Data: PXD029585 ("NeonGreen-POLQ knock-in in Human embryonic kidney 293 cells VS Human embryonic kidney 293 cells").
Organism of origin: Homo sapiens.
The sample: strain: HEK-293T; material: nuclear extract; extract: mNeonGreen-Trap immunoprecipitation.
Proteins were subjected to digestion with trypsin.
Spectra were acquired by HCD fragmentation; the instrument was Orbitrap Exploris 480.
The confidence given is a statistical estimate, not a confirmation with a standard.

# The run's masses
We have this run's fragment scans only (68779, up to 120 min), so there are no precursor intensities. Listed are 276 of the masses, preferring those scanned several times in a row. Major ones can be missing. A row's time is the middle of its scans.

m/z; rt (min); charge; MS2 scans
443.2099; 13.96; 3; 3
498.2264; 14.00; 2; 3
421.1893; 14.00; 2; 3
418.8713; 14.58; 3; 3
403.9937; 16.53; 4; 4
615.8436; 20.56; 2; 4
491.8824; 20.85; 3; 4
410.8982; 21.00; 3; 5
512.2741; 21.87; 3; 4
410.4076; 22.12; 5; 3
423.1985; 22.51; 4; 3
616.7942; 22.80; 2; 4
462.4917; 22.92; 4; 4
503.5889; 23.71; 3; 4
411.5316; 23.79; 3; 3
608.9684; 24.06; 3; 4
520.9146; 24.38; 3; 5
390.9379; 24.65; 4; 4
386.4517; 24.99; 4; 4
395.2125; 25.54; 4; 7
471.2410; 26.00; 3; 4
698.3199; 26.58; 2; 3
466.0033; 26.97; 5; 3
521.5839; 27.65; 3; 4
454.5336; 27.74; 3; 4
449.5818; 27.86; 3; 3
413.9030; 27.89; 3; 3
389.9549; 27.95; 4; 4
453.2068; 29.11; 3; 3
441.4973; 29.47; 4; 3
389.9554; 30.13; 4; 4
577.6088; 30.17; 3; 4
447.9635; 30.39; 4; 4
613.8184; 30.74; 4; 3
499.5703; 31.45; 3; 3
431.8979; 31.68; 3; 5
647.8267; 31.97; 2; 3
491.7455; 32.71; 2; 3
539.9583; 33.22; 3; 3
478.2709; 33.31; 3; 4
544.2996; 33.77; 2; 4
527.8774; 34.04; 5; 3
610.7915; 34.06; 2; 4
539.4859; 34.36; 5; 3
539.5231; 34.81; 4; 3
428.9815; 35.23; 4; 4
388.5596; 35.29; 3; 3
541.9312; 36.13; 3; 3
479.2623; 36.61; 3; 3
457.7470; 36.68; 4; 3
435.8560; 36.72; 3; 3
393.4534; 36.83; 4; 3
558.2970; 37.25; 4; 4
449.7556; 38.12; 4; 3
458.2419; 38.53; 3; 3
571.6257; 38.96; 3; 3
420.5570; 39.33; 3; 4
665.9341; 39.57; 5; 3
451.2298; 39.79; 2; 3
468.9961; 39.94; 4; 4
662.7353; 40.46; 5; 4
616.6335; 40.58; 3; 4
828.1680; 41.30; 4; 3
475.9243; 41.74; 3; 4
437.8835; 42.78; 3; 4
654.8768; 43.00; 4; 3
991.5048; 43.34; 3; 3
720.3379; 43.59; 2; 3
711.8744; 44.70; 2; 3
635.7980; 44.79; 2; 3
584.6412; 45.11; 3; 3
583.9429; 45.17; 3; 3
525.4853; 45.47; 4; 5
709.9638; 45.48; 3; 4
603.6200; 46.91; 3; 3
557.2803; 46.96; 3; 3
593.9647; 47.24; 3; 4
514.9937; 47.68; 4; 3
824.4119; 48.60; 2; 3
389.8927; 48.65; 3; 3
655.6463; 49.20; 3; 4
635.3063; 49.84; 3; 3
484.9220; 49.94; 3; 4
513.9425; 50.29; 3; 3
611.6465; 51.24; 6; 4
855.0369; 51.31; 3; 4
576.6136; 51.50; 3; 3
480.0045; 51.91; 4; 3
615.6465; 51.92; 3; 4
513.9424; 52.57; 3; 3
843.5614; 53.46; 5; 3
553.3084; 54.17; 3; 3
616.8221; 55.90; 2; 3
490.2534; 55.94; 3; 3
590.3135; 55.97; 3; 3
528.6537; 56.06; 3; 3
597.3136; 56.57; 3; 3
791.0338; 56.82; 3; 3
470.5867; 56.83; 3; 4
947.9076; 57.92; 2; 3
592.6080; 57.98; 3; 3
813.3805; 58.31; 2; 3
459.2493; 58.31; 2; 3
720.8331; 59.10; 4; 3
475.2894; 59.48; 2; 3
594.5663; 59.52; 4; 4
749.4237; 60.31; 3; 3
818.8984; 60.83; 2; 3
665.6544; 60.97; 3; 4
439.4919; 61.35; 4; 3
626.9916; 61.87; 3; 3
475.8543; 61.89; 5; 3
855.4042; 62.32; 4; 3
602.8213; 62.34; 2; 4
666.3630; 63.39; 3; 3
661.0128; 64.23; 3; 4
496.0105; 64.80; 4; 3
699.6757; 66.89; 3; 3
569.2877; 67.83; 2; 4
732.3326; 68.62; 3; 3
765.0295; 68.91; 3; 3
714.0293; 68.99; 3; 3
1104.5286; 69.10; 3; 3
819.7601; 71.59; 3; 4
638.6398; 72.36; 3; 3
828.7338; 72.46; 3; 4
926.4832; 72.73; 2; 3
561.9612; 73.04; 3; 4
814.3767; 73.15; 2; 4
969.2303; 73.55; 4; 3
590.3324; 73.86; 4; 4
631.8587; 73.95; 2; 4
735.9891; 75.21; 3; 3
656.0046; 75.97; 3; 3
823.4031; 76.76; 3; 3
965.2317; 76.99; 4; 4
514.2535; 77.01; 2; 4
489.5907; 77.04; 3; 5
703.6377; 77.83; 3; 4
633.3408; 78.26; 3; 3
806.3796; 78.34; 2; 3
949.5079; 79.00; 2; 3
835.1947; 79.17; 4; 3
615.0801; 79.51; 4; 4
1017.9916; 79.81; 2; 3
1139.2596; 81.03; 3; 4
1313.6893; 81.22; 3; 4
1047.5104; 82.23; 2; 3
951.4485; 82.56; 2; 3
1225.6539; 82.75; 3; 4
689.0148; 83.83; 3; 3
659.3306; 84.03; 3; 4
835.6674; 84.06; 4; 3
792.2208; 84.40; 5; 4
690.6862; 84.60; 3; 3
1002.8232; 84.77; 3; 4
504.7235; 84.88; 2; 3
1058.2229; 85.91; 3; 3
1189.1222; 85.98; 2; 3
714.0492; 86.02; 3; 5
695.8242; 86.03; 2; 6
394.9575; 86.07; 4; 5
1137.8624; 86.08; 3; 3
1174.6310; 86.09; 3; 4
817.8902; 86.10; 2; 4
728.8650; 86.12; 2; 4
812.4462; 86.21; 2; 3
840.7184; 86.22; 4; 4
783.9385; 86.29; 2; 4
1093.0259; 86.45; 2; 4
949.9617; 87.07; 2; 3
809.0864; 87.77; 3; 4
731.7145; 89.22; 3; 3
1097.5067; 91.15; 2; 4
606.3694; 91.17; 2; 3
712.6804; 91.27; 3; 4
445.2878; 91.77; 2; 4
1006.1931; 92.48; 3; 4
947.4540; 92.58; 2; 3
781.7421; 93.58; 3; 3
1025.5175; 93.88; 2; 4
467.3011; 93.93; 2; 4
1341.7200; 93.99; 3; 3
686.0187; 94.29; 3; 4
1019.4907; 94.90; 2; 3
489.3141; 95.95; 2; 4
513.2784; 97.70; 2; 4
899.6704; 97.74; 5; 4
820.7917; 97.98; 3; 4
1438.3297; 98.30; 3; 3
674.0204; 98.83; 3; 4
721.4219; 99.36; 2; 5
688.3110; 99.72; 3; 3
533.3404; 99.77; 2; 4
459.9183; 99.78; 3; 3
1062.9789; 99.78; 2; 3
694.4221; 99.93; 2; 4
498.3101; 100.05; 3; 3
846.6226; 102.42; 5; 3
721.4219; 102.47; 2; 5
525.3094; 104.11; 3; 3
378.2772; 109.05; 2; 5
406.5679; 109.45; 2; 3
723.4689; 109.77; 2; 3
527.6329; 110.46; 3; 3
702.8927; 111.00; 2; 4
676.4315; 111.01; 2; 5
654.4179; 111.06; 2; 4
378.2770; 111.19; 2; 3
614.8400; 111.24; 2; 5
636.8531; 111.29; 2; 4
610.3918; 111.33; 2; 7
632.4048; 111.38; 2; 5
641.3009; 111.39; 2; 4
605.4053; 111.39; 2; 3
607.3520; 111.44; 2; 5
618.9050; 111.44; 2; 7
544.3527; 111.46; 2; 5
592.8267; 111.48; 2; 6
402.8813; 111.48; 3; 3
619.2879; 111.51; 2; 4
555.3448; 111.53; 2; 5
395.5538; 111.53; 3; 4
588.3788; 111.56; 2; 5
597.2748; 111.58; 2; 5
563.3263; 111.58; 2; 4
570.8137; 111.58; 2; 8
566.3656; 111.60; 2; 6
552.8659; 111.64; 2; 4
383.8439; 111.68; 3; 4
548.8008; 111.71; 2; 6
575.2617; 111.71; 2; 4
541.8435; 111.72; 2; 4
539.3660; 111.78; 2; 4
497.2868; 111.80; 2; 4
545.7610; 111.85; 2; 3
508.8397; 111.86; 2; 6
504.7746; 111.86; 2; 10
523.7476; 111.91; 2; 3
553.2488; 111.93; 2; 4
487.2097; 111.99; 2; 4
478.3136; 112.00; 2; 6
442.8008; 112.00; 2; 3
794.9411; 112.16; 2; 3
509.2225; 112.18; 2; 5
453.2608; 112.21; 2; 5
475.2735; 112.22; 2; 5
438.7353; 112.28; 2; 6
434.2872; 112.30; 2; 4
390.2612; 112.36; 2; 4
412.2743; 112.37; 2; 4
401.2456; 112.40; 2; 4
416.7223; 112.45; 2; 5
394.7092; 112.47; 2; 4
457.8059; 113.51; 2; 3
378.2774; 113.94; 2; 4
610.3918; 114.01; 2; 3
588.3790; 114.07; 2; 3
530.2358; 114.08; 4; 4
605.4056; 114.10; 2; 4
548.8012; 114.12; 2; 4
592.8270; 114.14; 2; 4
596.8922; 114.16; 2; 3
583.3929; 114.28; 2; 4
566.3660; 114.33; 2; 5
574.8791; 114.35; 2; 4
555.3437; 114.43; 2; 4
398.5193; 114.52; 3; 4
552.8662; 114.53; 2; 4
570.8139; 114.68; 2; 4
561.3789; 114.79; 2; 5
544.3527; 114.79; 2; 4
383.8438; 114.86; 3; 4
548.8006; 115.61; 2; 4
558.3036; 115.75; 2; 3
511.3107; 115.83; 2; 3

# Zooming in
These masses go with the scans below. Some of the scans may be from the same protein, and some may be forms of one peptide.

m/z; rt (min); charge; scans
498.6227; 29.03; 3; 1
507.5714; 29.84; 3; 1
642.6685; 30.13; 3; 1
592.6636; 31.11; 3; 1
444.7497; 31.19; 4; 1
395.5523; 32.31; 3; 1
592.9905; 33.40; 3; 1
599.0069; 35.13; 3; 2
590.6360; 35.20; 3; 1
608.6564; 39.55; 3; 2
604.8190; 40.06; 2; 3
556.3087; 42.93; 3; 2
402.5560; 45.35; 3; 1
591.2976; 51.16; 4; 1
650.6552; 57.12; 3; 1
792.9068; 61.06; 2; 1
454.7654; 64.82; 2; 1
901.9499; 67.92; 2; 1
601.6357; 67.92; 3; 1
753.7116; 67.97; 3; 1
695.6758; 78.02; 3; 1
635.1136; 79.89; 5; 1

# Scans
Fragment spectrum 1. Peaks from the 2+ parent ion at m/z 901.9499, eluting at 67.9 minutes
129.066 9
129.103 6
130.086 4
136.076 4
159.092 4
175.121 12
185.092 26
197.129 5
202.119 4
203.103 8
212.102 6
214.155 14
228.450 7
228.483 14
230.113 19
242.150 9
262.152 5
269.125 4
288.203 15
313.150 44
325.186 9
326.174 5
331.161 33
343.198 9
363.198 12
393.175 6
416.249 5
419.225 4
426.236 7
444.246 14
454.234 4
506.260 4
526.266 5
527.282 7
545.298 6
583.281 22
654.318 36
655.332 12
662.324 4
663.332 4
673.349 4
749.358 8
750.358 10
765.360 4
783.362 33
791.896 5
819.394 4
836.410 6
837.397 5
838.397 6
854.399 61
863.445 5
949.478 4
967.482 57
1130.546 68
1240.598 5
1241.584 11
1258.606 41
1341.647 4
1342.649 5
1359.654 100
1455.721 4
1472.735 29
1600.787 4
ID: TTQITQYLAEAGYTSR
Probability: 99%
What each peak is: int(AG) = 129.066, imm Y = 136.076, y1 = 175.121, b2-H2O = 185.092, int(TQ-CO) = 202.119, b2 = 203.103, int(TQ-H2O) = 212.102, int(QI-CO) = 214.155, int(TQ) = 230.113, int(QI) = 242.150, y2 = 262.152, b3-H2O = 313.150, int(TQI-H2O) = 325.186, b3 = 331.161, int(TQI) = 343.198, y3 = 363.198, int(TQY) = 393.175, a4 = 416.249, b4-H2O = 426.236, b4 = 444.246, int(ITQY) = 506.260, y4 = 526.266, b5-H2O = 527.282, b5 = 545.298, y5 = 583.281, y6 = 654.318, b6-H2O = 655.332, b6 = 673.349, y7-H2O = 765.360, y7 = 783.362, y14-H2O^2 = 791.896, b7-NH3 = 819.394, b7 = 836.410, y8 = 854.399, y9-H2O = 949.478, y9 = 967.482, y10 = 1130.546, y11-H2O = 1240.598, y11-NH3 = 1241.584, y11 = 1258.606, y12-H2O = 1341.647, y12-H2O+i = 1342.649, y12 = 1359.654, y13-NH3 = 1455.721, y13 = 1472.735, y14 = 1600.787

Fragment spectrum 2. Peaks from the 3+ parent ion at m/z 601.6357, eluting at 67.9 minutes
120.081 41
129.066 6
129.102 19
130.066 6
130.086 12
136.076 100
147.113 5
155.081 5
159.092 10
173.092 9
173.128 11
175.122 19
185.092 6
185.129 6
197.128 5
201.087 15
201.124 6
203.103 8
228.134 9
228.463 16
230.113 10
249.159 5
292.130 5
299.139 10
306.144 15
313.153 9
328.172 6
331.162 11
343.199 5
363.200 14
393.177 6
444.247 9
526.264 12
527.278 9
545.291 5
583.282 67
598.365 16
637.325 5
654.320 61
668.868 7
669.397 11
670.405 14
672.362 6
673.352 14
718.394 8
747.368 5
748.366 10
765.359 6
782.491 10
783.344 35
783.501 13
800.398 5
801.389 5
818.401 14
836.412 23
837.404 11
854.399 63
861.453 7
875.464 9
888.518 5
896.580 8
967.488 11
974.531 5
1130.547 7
The same neutral mass as scan 1, at another charge and at about the same time. The peaks in common include scan 1's y1, y3, y4, y5, y6, y8, y9 and y10.
ID: TTQITQYLAEAGYTSR
Probability: 99%
What each peak is: int(AG) = 129.066, imm Y = 136.076, int(AE-CO) = 173.092, y1 = 175.122, b2-H2O = 185.092, int(LA) = 185.129, int(AE) = 201.087, b2 = 203.103, int(TQ) = 230.113, int(QY) = 292.130, b3-H2O = 313.153, b3 = 331.162, int(TQI) = 343.199, y3 = 363.200, int(TQY) = 393.177, b4 = 444.247, y4 = 526.264, b5-H2O = 527.278, b5 = 545.291, y5 = 583.282, y6 = 654.320, b6 = 673.352, y7-H2O = 765.359, b7-H2O = 818.401, b7 = 836.412, y8 = 854.399, y9 = 967.488, y10 = 1130.547

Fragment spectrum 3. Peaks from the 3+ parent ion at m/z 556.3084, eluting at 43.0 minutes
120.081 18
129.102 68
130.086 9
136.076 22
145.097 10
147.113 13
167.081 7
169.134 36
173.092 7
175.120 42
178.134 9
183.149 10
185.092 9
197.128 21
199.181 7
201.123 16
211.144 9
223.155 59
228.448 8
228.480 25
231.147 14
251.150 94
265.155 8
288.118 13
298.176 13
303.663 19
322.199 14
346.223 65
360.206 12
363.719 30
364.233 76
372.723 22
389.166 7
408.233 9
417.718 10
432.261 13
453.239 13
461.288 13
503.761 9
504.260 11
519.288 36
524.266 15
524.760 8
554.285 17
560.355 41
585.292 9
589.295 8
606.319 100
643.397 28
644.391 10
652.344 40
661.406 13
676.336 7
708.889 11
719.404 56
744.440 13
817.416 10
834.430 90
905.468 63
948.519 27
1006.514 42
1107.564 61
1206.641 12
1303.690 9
ID: HLLPVTTADLSSKER
Probability: 99%
What each peak is: int(TA-CO) = 145.097, int(PV-CO) = 169.134, int(TA) = 173.092, y1 = 175.120, int(LP-CO) = 183.149, int(PV) = 197.128, int(VT) = 201.123, int(LP) = 211.144, a2 = 223.155, b4^2 = 231.147, b2 = 251.150, int(TAD) = 288.118, int(PVT) = 298.176, y5^2 = 303.663, b6-H2O^2 = 322.199, b3-H2O = 346.223, y6^2 = 360.206, b3 = 364.233, b7-H2O^2 = 372.723, int(TTAD) = 389.166, y7^2 = 417.718, y3 = 432.261, y8^2 = 453.239, b4 = 461.288, y9^2 = 503.761, y9^2+i = 504.260, y4 = 519.288, y10^2 = 554.285, b5 = 560.355, int(PVTTAD) = 585.292, y5-NH3 = 589.295, y5 = 606.319, b6-H2O = 643.397, y12^2 = 652.344, b6 = 661.406, y13^2 = 708.889, y6 = 719.404, b7-H2O = 744.440, y7 = 834.430, y8 = 905.468, b9 = 948.519, y9 = 1006.514, y10 = 1107.564, y11 = 1206.641, y12 = 1303.690

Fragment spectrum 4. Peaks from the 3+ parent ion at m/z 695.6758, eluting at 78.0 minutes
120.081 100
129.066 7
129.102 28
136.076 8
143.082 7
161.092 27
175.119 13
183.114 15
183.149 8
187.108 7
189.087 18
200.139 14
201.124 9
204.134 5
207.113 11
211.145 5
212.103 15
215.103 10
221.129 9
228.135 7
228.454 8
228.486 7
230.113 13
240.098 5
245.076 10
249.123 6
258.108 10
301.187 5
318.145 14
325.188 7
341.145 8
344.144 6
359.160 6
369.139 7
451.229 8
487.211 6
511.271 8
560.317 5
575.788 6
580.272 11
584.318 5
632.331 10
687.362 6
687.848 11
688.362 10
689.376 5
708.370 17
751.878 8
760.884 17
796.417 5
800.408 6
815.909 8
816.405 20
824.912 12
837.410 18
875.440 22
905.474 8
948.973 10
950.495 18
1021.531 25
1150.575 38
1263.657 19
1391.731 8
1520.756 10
ID: TSFTQEQIEALEKEFER
Probability: 99%
What each peak is: imm F = 120.081, a2 = 161.092, y1 = 175.119, b2 = 189.087, int(TQ-H2O) = 212.103, int(FT-CO) = 221.129, int(TQ) = 230.113, int(QE-H2O) = 240.098, int(FT) = 249.123, int(QE) = 258.108, b3-H2O = 318.145, y3 = 451.229, y8^2 = 511.271, y9^2 = 575.788, y4 = 580.272, y10^2 = 632.331, y11-H2O^2 = 687.362, y11-NH3^2 = 687.848, y5 = 708.370, y12-H2O^2 = 751.878, y12^2 = 760.884, y13-H2O^2 = 815.909, y13-NH3^2 = 816.405, y13^2 = 824.912, y6 = 837.410, y14^2 = 875.440, y15^2 = 948.973, y7 = 950.495, y8 = 1021.531, y9 = 1150.575, y10 = 1263.657, y11 = 1391.731, y12 = 1520.756

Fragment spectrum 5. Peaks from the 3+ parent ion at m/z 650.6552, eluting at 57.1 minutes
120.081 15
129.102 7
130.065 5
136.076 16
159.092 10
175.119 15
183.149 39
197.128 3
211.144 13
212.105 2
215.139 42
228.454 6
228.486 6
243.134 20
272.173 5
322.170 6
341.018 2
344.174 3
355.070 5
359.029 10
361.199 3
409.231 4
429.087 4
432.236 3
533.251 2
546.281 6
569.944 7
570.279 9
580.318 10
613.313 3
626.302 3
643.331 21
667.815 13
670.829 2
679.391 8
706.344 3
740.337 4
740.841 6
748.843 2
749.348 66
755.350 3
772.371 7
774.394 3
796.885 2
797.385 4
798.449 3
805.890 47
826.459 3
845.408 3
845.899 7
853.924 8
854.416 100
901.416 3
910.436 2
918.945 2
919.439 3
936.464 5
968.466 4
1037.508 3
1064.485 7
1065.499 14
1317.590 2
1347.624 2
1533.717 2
ID: LEPLYNRYEEPNAWR
Probability: 99%
What each peak is: imm Y = 136.076, imm W = 159.092, y1 = 175.119, int(PL-CO) = 183.149, int(PL) = 211.144, int(PN) = 212.105, a2 = 215.139, b2 = 243.134, y5^2 = 322.170, y2-NH3 = 344.174, y2 = 361.199, y3 = 432.236, y4 = 546.281, y13^3 = 569.944, y13^3+i = 570.279, y5-NH3 = 626.302, y5 = 643.331, y10^2 = 667.815, y11-H2O^2 = 740.337, y11-NH3^2 = 740.841, y11^2 = 749.348, y6-NH3 = 755.350, y6 = 772.371, y12-H2O^2 = 796.885, y12^2 = 805.890, y13-H2O^2 = 845.408, y13-NH3^2 = 845.899, y13^2 = 854.416, y7 = 901.416, y14^2 = 918.945, y14^2+i = 919.439, y8 = 1064.485, y10-NH3 = 1317.590

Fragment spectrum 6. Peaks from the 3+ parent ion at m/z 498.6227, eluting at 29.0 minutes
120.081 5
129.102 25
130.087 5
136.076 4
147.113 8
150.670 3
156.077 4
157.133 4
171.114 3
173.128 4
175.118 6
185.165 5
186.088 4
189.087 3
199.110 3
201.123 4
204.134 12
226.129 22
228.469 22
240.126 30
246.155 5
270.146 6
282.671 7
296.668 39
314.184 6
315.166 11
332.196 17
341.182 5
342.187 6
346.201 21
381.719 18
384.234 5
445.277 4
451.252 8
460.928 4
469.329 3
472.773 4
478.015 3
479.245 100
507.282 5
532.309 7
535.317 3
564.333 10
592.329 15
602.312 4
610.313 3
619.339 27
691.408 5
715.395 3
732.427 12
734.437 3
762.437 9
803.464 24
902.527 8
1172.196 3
ID: RQGHIVAISSIQGK
Probability: 99%
What each peak is: y1-H2O = 129.102, y1-NH3 = 130.087, y1 = 147.113, int(VA) = 171.114, int(IS-CO) = 173.128, int(QG) = 186.088, int(IS) = 201.123, y2 = 204.134, b4^2 = 240.126, b5^2 = 296.668, y3-H2O = 314.184, y3-NH3 = 315.166, y3 = 332.196, b3 = 342.187, b6^2 = 346.201, b7^2 = 381.719, y4 = 445.277, a4 = 451.252, b9-H2O^2 = 472.773, b4 = 479.245, y5 = 532.309, a5 = 564.333, b5 = 592.329, y6-NH3 = 602.312, y6 = 619.339, b6 = 691.408, y7-NH3 = 715.395, y7 = 732.427, a7 = 734.437, b7 = 762.437, y8 = 803.464, y9 = 902.527

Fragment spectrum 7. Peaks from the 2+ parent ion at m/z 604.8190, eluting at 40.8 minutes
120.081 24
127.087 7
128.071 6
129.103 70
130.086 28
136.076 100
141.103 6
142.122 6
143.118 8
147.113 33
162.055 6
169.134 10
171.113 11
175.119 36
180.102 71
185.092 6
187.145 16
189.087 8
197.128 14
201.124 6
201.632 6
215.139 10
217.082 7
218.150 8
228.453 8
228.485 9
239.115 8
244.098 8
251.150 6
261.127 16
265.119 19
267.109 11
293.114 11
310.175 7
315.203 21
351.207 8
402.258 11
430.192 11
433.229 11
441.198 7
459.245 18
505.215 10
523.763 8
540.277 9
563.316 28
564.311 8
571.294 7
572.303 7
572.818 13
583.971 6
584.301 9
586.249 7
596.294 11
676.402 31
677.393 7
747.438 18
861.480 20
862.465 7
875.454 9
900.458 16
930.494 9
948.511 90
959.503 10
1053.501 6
ID: LM(+15.99)SNALSTVTR
Probability: 99%
What each peak is: y1 = 175.119, b2-CH4SO = 197.128, b2 = 261.127, y5 = 563.316, parent-CH4SO^2 = 572.818, y6 = 676.402, y7 = 747.438, y8 = 861.480, y9-H2O = 930.494, y9 = 948.511

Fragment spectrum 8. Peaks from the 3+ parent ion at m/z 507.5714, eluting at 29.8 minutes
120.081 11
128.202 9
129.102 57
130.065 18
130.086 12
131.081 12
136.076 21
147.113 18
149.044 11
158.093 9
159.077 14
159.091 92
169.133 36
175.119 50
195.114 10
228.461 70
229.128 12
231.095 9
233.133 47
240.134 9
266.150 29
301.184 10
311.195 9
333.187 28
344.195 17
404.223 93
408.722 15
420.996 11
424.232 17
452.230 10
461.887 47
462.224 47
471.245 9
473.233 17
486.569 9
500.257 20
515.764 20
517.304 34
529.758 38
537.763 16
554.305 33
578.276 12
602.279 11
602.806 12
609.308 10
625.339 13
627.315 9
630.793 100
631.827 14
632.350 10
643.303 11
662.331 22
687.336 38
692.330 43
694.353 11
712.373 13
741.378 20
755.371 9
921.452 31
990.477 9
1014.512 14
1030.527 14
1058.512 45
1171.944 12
ID: M(+15.99)LGEEEEAVGERR
Probability: 99%
What each peak is: y1-NH3 = 158.093, y1 = 175.119, a2 = 233.133, y6^2 = 344.195, y7^2 = 408.722, y8^2 = 473.233, y4-NH3 = 500.257, y9^2 = 537.763, y10^2 = 602.279, y11^2 = 630.793, y12^2 = 687.336

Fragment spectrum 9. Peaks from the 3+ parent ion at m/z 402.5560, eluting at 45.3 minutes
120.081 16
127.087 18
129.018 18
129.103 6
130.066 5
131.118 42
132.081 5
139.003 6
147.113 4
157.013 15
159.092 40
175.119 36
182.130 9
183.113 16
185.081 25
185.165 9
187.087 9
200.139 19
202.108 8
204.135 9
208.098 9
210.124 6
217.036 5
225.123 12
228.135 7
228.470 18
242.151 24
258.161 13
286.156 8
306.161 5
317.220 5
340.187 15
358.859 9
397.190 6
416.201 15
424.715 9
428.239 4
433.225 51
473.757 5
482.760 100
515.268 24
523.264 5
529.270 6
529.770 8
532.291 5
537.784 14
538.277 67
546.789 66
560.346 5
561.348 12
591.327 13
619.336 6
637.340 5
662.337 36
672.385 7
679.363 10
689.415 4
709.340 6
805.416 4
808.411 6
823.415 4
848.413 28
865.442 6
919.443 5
ID: IQVWFSNRR
Probability: 99%
What each peak is: imm F = 120.081, imm W = 159.092, y1 = 175.119, int(QV-CO) = 200.139, b2-NH3 = 225.123, int(QV) = 228.135, b2 = 242.151, int(VW-CO) = 258.161, int(VW) = 286.156, y5^2 = 340.187, y6-NH3^2 = 424.715, y3-NH3 = 428.239, y6^2 = 433.225, y7-H2O^2 = 473.757, y7^2 = 482.760, y4-NH3 = 515.268, y4 = 532.291, y8-H2O^2 = 537.784, y8-NH3^2 = 538.277, y8^2 = 546.789, y5-NH3 = 662.337, y5 = 679.363, y6-NH3 = 848.413, y6 = 865.442

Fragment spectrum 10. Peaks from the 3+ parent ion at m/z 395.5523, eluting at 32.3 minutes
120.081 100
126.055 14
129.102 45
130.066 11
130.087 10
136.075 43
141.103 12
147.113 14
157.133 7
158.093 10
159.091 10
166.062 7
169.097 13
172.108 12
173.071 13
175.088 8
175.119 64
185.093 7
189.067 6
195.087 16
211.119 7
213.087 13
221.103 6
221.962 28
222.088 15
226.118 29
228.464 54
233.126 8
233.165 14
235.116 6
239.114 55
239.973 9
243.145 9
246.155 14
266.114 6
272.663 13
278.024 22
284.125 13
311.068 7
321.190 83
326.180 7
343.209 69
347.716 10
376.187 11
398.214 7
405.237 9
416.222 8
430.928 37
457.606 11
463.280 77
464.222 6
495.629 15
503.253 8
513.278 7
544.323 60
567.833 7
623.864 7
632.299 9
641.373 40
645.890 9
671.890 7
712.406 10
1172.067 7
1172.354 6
ID: IFDPAPPGSRK
Probability: 99%
What each peak is: imm F = 120.081, y1-H2O = 129.102, y1-NH3 = 130.087, y1 = 147.113, a2 = 233.165, y5^2 = 272.663, int(DPA) = 284.125, y6^2 = 321.190, b3 = 376.187, int(PGSR) = 398.214, y8^2 = 405.237, y5 = 544.323, y6 = 641.373, y7 = 712.406

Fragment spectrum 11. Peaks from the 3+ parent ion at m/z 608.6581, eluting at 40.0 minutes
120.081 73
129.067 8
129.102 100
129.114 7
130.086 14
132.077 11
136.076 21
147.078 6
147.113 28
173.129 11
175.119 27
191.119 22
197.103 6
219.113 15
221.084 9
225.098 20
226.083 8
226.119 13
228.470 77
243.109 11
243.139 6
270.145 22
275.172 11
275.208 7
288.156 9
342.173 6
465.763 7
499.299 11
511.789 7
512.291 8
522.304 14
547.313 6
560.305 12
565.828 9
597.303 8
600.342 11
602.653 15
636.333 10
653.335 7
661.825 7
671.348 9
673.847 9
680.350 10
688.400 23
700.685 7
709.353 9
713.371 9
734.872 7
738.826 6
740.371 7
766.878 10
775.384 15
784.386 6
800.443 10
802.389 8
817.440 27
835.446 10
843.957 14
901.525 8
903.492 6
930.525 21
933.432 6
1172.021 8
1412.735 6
ID: HSLDQDLLREDLNKK
Probability: 90%
What each peak is: y1-H2O = 129.102, imm R = 129.114, y1-NH3 = 130.086, y1 = 147.113, a2 = 197.103, b2 = 225.098, y2 = 275.208, y8-H2O^2 = 499.299, y5-NH3 = 600.342, parent-H2O^3 = 602.653, b11^2 = 661.825, b12-H2O^2 = 709.353, b13-NH3^2 = 766.878, b13^2 = 775.384, y13^2 = 800.443, y14-NH3^2 = 835.446, y14^2 = 843.957
Probable second peptide in the scan: SSLLEKGLDGAK (2+, m/z 609.34): y3 = 275.172, b3 = 288.156, y6 = 560.305, y7 = 688.400, y8 = 817.440, y9 = 930.525

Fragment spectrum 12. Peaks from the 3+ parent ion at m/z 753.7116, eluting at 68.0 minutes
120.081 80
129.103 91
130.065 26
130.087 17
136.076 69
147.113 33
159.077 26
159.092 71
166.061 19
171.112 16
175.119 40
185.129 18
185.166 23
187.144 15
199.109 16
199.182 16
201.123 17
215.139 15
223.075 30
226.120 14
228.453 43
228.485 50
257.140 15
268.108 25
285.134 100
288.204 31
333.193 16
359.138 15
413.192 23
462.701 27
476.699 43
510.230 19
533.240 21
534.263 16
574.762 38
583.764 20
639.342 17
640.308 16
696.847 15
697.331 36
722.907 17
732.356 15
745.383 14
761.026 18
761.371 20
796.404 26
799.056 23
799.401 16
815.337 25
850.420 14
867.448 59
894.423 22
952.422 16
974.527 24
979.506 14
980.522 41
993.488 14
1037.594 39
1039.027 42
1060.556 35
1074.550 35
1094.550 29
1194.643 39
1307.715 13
ID: FHQTEGDHLTLLAVYNSWK
Probability: 99%
What each peak is: imm F = 120.081, y1-H2O = 129.103, y1-NH3 = 130.087, imm Y = 136.076, y1 = 147.113, imm W = 159.092, int(AV) = 171.112, int(LA) = 185.129, int(LT-CO) = 187.144, int(LT) = 215.139, a2 = 257.140, b2 = 285.134, y2 = 333.193, b3 = 413.192, b8^2 = 476.699, b9^2 = 533.240, y4 = 534.263, b10-H2O^2 = 574.762, b10^2 = 583.764, b11^2 = 640.308, b12^2 = 696.847, y5 = 697.331, y12^2 = 722.907, b13^2 = 732.356, y6 = 796.404, b7 = 815.337, y7-NH3 = 850.420, y7 = 867.448, y8 = 980.522, y10 = 1194.643, y11 = 1307.715

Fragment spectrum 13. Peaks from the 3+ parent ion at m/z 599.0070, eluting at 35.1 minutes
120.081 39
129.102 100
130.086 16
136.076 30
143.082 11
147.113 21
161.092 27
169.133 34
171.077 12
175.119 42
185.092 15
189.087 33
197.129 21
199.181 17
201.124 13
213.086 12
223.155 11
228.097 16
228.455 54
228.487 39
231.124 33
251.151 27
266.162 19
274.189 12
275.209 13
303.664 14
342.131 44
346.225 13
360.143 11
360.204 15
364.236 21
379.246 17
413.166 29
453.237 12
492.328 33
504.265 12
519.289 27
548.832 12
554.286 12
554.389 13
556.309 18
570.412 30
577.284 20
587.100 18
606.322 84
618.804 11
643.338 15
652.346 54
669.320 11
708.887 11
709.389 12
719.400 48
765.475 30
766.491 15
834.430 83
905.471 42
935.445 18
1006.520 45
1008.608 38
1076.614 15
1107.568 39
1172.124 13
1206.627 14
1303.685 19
Compared with scan 3, the neutral mass is about 128.10 Da heavier. The peaks in common include scan 3's y8^2, y9, y10, y10^2, y11, y12, y12^2 and y13^2. Moved by the same mass: scan 3's b2 to 379.246 (b3 here), b3 to 492.328 (b4 here), b9 to 1076.614 (b10 here).
ID: KHLLPVTTADLSSKER
Probability: 99%
What each peak is: y1 = 175.119, b2 = 266.162, y5^2 = 303.664, y6^2 = 360.204, int(HLL) = 364.236, b3 = 379.246, y8^2 = 453.237, b4 = 492.328, y4 = 519.289, y10^2 = 554.286, y15^3 = 556.309, y5 = 606.322, y12-H2O^2 = 643.338, y12^2 = 652.346, y13^2 = 708.887, y13^2+i = 709.389, y6 = 719.400, y7 = 834.430, y8 = 905.471, y9 = 1006.520, b10 = 1076.614, y10 = 1107.568, y11 = 1206.627, y12 = 1303.685

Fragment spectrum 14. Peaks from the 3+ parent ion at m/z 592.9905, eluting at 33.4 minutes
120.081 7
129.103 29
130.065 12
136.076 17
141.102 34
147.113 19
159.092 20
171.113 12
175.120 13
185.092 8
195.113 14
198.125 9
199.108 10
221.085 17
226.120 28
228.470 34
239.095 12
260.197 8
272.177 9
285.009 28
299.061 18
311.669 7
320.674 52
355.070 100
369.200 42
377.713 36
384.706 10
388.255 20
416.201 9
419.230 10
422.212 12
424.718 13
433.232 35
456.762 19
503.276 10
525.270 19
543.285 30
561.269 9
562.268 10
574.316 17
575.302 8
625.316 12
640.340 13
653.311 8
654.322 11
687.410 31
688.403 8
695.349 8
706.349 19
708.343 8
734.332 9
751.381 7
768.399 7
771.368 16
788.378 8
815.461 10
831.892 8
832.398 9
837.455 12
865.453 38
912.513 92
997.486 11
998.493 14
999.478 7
ID: RKEEPPQPQLAN(+0.98)GALK
Probability: 99%
What each peak is: y1-H2O = 129.103, y1 = 147.113, int(PP) = 195.113, int(PQ-CO) = 198.125, int(PQ) = 226.120, y2 = 260.197, b5-H2O^2 = 311.669, b5^2 = 320.674, b6^2 = 369.200, y4 = 388.255, b7-NH3^2 = 424.718, b7^2 = 433.232, y9^2 = 456.762, y5 = 503.276, b4-H2O = 525.270, b4 = 543.285, y6 = 574.316, b5 = 640.340, y7 = 687.410, b12^2 = 695.349, y8 = 815.461, a7 = 837.455, b7 = 865.453, y9 = 912.513

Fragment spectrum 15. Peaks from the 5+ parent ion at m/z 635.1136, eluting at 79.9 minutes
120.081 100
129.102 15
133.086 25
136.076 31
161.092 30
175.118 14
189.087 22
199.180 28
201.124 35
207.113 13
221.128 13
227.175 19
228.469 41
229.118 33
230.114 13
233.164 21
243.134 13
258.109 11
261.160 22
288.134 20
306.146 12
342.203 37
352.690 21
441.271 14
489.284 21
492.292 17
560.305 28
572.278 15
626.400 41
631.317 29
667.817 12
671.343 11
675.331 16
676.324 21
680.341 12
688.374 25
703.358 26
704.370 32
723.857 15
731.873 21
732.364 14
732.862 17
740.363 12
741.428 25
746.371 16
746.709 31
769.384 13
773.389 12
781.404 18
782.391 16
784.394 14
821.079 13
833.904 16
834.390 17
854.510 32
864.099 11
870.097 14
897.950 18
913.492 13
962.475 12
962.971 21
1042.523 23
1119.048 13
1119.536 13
Against scan 4, this peptide measures about 1086.53 Da heavier. Shared peaks include that scan's b2 and y1. Shifted by that mass, divided by the ion's charge: scan 4's y9^2 to 1119.048 (y18^2 here).
ID: TSFTQEQIEALEKEFERTHYPDVFAR
Probability: 90%
What each peak is: imm F = 120.081, imm Y = 136.076, a2 = 161.092, y1 = 175.118, b2 = 189.087, y6^2 = 352.690, y4 = 492.292, y10^2 = 631.317, y17^3 = 703.358, y6 = 704.370, y18^3 = 746.371, y18^3+i = 746.709, y12^2 = 769.384, y13^2 = 833.904, y14^2 = 897.950, y15^2 = 962.475, y15^2+i = 962.971, y18^2 = 1119.048

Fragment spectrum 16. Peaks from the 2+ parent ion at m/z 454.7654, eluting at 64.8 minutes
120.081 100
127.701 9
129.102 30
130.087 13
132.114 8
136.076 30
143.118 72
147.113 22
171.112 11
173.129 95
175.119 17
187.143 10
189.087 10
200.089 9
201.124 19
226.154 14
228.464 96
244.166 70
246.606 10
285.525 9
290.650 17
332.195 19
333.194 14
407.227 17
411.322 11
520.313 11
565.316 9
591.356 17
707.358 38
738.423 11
ID: GLFALYPK
Probability: 99%
What each peak is: imm F = 120.081, y1-H2O = 129.102, y1-NH3 = 130.087, imm Y = 136.076, a2 = 143.118, y1 = 147.113, b2 = 171.112, y2-H2O = 226.154, y2 = 244.166, int(LFA) = 332.195, y3 = 407.227, y4 = 520.313, y5 = 591.356, y6 = 738.423

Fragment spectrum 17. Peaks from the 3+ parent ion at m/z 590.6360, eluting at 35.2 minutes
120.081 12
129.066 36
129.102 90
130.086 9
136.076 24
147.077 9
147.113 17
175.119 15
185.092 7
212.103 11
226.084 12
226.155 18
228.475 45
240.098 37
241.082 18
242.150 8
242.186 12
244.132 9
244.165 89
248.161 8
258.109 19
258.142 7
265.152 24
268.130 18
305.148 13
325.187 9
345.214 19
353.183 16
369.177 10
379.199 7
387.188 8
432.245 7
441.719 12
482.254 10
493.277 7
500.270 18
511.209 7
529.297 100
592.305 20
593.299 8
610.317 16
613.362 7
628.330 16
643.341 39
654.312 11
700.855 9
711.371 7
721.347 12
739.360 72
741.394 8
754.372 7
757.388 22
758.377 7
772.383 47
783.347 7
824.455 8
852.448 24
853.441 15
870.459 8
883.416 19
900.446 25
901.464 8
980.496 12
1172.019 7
ID: EQLKEELQENPSTPK
Probability: 99%
What each peak is: y1-H2O = 129.102, y1-NH3 = 130.086, y1 = 147.113, int(PS) = 185.092, int(NP) = 212.103, y2-H2O = 226.155, b2-H2O = 240.098, b2-NH3 = 241.082, int(QL) = 242.150, int(LK) = 242.186, y2 = 244.165, b2 = 258.109, int(KE) = 258.142, y5^2 = 265.152, y3 = 345.214, b3-H2O = 353.183, int(KEE-H2O) = 369.177, int(KEE) = 387.188, y4 = 432.245, y8-H2O^2 = 441.719, b4-NH3 = 482.254, int(LKEE) = 500.270, y5 = 529.297, b5-H2O = 610.317, b5 = 628.330, y6 = 643.341, b6-H2O = 739.360, y7-H2O = 754.372, y7 = 772.383, b7-H2O = 852.448, b7-NH3 = 853.441, b7 = 870.459, y8-NH3 = 883.416, y8 = 900.446, b8-H2O = 980.496

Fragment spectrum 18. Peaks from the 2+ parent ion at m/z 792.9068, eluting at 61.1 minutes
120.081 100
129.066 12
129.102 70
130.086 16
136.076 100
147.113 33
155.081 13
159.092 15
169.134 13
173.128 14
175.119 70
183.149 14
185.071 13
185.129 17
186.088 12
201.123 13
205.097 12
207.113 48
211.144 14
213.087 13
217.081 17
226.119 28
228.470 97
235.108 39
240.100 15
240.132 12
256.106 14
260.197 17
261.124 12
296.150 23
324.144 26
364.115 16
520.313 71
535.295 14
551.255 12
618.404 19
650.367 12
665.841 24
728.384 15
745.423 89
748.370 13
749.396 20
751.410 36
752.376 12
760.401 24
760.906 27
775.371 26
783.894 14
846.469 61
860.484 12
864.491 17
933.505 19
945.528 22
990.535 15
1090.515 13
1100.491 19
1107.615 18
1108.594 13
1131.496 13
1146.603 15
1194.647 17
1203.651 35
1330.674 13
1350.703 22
ID: YAFGSNVTPQPYLK
Probability: 99%
What each peak is: imm F = 120.081, y1-H2O = 129.102, y1-NH3 = 130.086, imm Y = 136.076, y1 = 147.113, int(VT-CO) = 173.128, int(VT) = 201.123, int(FG) = 205.097, a2 = 207.113, int(PQ) = 226.119, b2 = 235.108, y2 = 260.197, int(PY) = 261.124, y4 = 520.313, y6 = 745.423, parent-H2O^2 = 783.894, y7 = 846.469, y10 = 1146.603, y12 = 1350.703

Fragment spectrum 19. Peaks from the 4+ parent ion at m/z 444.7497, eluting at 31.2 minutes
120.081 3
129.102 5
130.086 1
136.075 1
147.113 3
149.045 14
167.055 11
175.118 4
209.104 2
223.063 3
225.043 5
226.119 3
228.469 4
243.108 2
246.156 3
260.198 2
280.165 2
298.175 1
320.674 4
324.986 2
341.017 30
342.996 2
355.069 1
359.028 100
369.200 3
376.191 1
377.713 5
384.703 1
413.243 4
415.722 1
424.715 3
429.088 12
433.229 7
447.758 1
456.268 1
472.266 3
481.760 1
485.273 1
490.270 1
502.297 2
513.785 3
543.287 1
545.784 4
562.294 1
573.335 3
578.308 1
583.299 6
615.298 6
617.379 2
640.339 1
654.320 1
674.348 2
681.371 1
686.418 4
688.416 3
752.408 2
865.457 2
Against scan 14, this peptide measures about 0.98 Da lighter. The peaks in common include scan 14's b4, b5, b5^2, b6^2, b7, b7^2, y1 and y2. Shifted by that mass, divided by the ion's charge: that scan's y5 to 502.297, y6 to 573.335, y7 to 686.418, y9^2 to 456.268.
ID: RKEEPPQPQLANGALK
Probability: 99%
What each peak is: y1-H2O = 129.102, y1-NH3 = 130.086, y1 = 147.113, y2 = 260.198, b5^2 = 320.674, b6^2 = 369.200, b7-NH3^2 = 424.715, b7^2 = 433.229, y9-NH3^2 = 447.758, y9^2 = 456.268, b8^2 = 481.760, y5-NH3 = 485.273, y5 = 502.297, b4 = 543.287, b9^2 = 545.784, y6 = 573.335, b5 = 640.339, y7 = 686.418, b7 = 865.457

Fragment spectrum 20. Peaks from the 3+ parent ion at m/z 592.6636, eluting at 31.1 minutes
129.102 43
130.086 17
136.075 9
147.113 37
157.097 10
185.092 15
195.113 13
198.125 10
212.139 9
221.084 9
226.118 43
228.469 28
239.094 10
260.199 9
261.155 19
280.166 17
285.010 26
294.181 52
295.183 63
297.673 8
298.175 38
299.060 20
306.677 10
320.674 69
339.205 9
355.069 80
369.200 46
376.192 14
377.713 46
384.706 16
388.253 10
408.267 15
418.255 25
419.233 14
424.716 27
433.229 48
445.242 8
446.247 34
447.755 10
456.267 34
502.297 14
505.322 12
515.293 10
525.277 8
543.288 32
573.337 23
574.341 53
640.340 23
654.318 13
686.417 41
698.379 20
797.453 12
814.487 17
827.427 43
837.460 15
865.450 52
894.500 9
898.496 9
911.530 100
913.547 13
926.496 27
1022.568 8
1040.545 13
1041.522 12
The same neutral mass as scan 19, at another charge and at about the same time. The peaks in common include that scan's b7, b7^2, y1, y2, y5, y6, y7 and y9^2.
ID: RKEEPPQPQLANGALK
Probability: 99%
What each peak is: y1-H2O = 129.102, y1-NH3 = 130.086, y1 = 147.113, int(PP) = 195.113, int(PQ-CO) = 198.125, int(PQ) = 226.118, y2 = 260.199, b5^2 = 320.674, int(PQL) = 339.205, b6^2 = 369.200, y4 = 388.253, b7-NH3^2 = 424.716, b7^2 = 433.229, y9-NH3^2 = 447.755, y9^2 = 456.267, y5 = 502.297, a4 = 515.293, b4-H2O = 525.277, b4 = 543.288, y6 = 573.337, b5 = 640.340, y7 = 686.417, y8-NH3 = 797.453, a7 = 837.460, b7 = 865.450, y9-NH3 = 894.500, y9 = 911.530, y10-NH3 = 1022.568

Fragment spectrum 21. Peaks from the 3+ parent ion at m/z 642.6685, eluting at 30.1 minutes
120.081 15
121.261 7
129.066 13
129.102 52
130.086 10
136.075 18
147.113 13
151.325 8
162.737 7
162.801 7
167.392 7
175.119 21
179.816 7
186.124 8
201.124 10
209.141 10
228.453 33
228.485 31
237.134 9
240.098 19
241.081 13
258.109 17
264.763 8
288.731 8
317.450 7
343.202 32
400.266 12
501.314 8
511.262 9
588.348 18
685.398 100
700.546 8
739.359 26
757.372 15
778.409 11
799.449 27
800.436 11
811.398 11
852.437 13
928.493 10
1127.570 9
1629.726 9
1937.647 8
Compared with scan 17, this peptide measures about 156.10 Da heavier. The peaks in common include that scan's b2. Moved by the same mass, divided by the ion's charge: scan 17's y2 to 400.266 (y3 here), y3 to 501.314 (y4 here), y4 to 588.348 (y5 here), y5 to 685.398 (y6 here), y5^2 to 343.202 (y6^2 here).
ID: EQLKEELQENPSTPKR
Probability: 99%
What each peak is: y1 = 175.119, b2-H2O = 240.098, b2-NH3 = 241.081, b2 = 258.109, y6^2 = 343.202, y3 = 400.266, y4 = 501.314, y5 = 588.348, y6 = 685.398, b6-H2O = 739.359, b6 = 757.372, y13^2 = 778.409, y7 = 799.449, b7-H2O = 852.437, y8 = 928.493, b9 = 1127.570

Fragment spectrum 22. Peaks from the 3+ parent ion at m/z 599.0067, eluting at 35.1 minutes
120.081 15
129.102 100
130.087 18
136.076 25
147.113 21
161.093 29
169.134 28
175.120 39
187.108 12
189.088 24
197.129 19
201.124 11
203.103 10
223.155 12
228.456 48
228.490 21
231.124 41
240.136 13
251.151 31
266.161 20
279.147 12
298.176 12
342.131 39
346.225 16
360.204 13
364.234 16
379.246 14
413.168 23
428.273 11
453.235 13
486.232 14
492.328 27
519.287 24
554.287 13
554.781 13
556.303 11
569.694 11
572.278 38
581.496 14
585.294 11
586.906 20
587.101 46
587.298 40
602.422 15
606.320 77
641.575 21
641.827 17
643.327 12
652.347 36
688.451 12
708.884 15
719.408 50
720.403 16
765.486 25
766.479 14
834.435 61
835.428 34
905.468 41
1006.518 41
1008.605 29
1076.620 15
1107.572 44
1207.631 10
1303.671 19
Same precursor as scan 13 and at about the same time. Recurring here: scan 13's y8, y8^2, y9, y10, y10^2, y12, y12^2 and y13^2.
ID: KHLLPVTTADLSSKER
Probability: 99%
What each peak is: y1 = 175.120, b2 = 266.161, int(PVT) = 298.176, y6^2 = 360.204, int(HLL) = 364.234, b3 = 379.246, y8^2 = 453.235, b4 = 492.328, y4 = 519.287, y10^2 = 554.287, y5 = 606.320, y12^2 = 652.347, b6 = 688.451, y13^2 = 708.884, y6 = 719.408, y7 = 834.435, y8 = 905.468, y9 = 1006.518, b10 = 1076.620, y10 = 1107.572, y12 = 1303.671

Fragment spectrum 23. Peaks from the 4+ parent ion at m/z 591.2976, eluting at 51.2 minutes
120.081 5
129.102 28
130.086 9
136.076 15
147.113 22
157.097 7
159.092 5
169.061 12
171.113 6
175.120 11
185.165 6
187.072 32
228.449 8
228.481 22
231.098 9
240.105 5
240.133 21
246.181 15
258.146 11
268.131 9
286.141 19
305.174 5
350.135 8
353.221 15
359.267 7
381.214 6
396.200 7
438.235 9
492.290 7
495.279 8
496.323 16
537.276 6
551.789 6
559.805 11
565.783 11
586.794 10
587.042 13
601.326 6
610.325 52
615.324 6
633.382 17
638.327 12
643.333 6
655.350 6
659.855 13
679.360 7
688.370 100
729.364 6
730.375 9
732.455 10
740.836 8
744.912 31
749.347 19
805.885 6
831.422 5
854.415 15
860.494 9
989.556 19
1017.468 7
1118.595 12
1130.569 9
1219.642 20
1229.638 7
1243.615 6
Compared with scan 5, this peptide measures about 412.22 Da heavier. The peaks in common include scan 5's y1, y5, y11^2, y12^2 and y13^2. Moved by the same mass: that scan's b2 to 655.350 (b5 here).
ID: QQRLEPLYNRYEEPNAWR
Probability: 90%
What each peak is: imm Y = 136.076, imm W = 159.092, y1 = 175.120, b3-NH3 = 396.200, parent-H2O^4 = 586.794, parent-NH3^4 = 587.042, b5-NH3 = 638.327, y5 = 643.333, b5 = 655.350, y11-NH3^2 = 740.836, y11^2 = 749.347, y12^2 = 805.885, y13^2 = 854.415
Probable second peptide in the scan: EGVIGVTEEQVHHIVK (3+, m/z 591.99): y1 = 147.113, b2 = 187.072, y2 = 246.181, b3 = 286.141, y3 = 359.267, y4 = 496.323, y5 = 633.382, y6 = 732.455, y8 = 989.556, y9 = 1118.595, y10 = 1219.642

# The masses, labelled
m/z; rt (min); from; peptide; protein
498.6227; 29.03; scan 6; RQGHIVAISSIQGK; DHRS7B
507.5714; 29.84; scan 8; M(+15.99)LGEEEEAVGERR; TAOK2
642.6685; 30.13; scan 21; EQLKEELQENPSTPKR; TAOK2
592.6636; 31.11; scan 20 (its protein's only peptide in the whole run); RKEEPPQPQLANGALK; RAB5IF (rests on one peptide)
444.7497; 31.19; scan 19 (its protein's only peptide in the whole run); RKEEPPQPQLANGALK; RAB5IF (rests on one peptide)
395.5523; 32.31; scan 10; IFDPAPPGSRK; DHX8
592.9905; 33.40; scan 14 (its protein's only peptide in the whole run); RKEEPPQPQLAN(+0.98)GALK; RAB5IF (rests on one peptide)
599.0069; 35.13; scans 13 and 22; KHLLPVTTADLSSKER; SLC35E1
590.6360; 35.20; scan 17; EQLKEELQENPSTPK; TAOK2
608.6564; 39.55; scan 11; HSLDQDLLREDLNKK; TAOK2
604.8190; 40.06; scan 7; LM(+15.99)SNALSTVTR; MTCH1
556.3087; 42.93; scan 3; HLLPVTTADLSSKER; SLC35E1
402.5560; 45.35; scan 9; IQVWFSNRR; PAX6
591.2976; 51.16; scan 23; QQRLEPLYNRYEEPNAWR; DHX8
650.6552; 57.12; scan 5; LEPLYNRYEEPNAWR; DHX8
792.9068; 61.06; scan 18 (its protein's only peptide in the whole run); YAFGSNVTPQPYLK; TADA1 (rests on one peptide)
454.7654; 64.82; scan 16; GLFALYPK; TAOK2
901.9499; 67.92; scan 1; TTQITQYLAEAGYTSR; DHX8
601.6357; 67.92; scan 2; TTQITQYLAEAGYTSR; DHX8
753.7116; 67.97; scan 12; FHQTEGDHLTLLAVYNSWK; DHX8
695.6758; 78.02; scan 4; TSFTQEQIEALEKEFER; PAX6
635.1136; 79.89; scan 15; TSFTQEQIEALEKEFERTHYPDVFAR; PAX6

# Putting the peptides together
- Scans 1, 2, 5, 10, 12 and 23: 5 peptides of ATP-dependent RNA helicase DHX8 (DHX8, Q14562). These scans cover residues 595-610, 824-834, 1035-1053 and 1195-1212 of its 1220 residues.
- Scans 3, 13 and 22: 2 peptides of Solute carrier family 35 member E1 (SLC35E1, Q96K37). These scans cover residues 345-360 of its 410 residues.
- Scans 4, 9 and 15: 3 peptides of Paired box protein Pax-6 (PAX6, P26367). These scans cover residues 215-240 and 254-262 of its 422 residues.
- Scans 8, 11, 16, 17 and 21: 5 peptides of Serine/threonine-protein kinase TAO2 (TAOK2, Q9UL54). These scans cover residues 592-607, 655-669, 788-800 and 1110-1117 of its 1235 residues.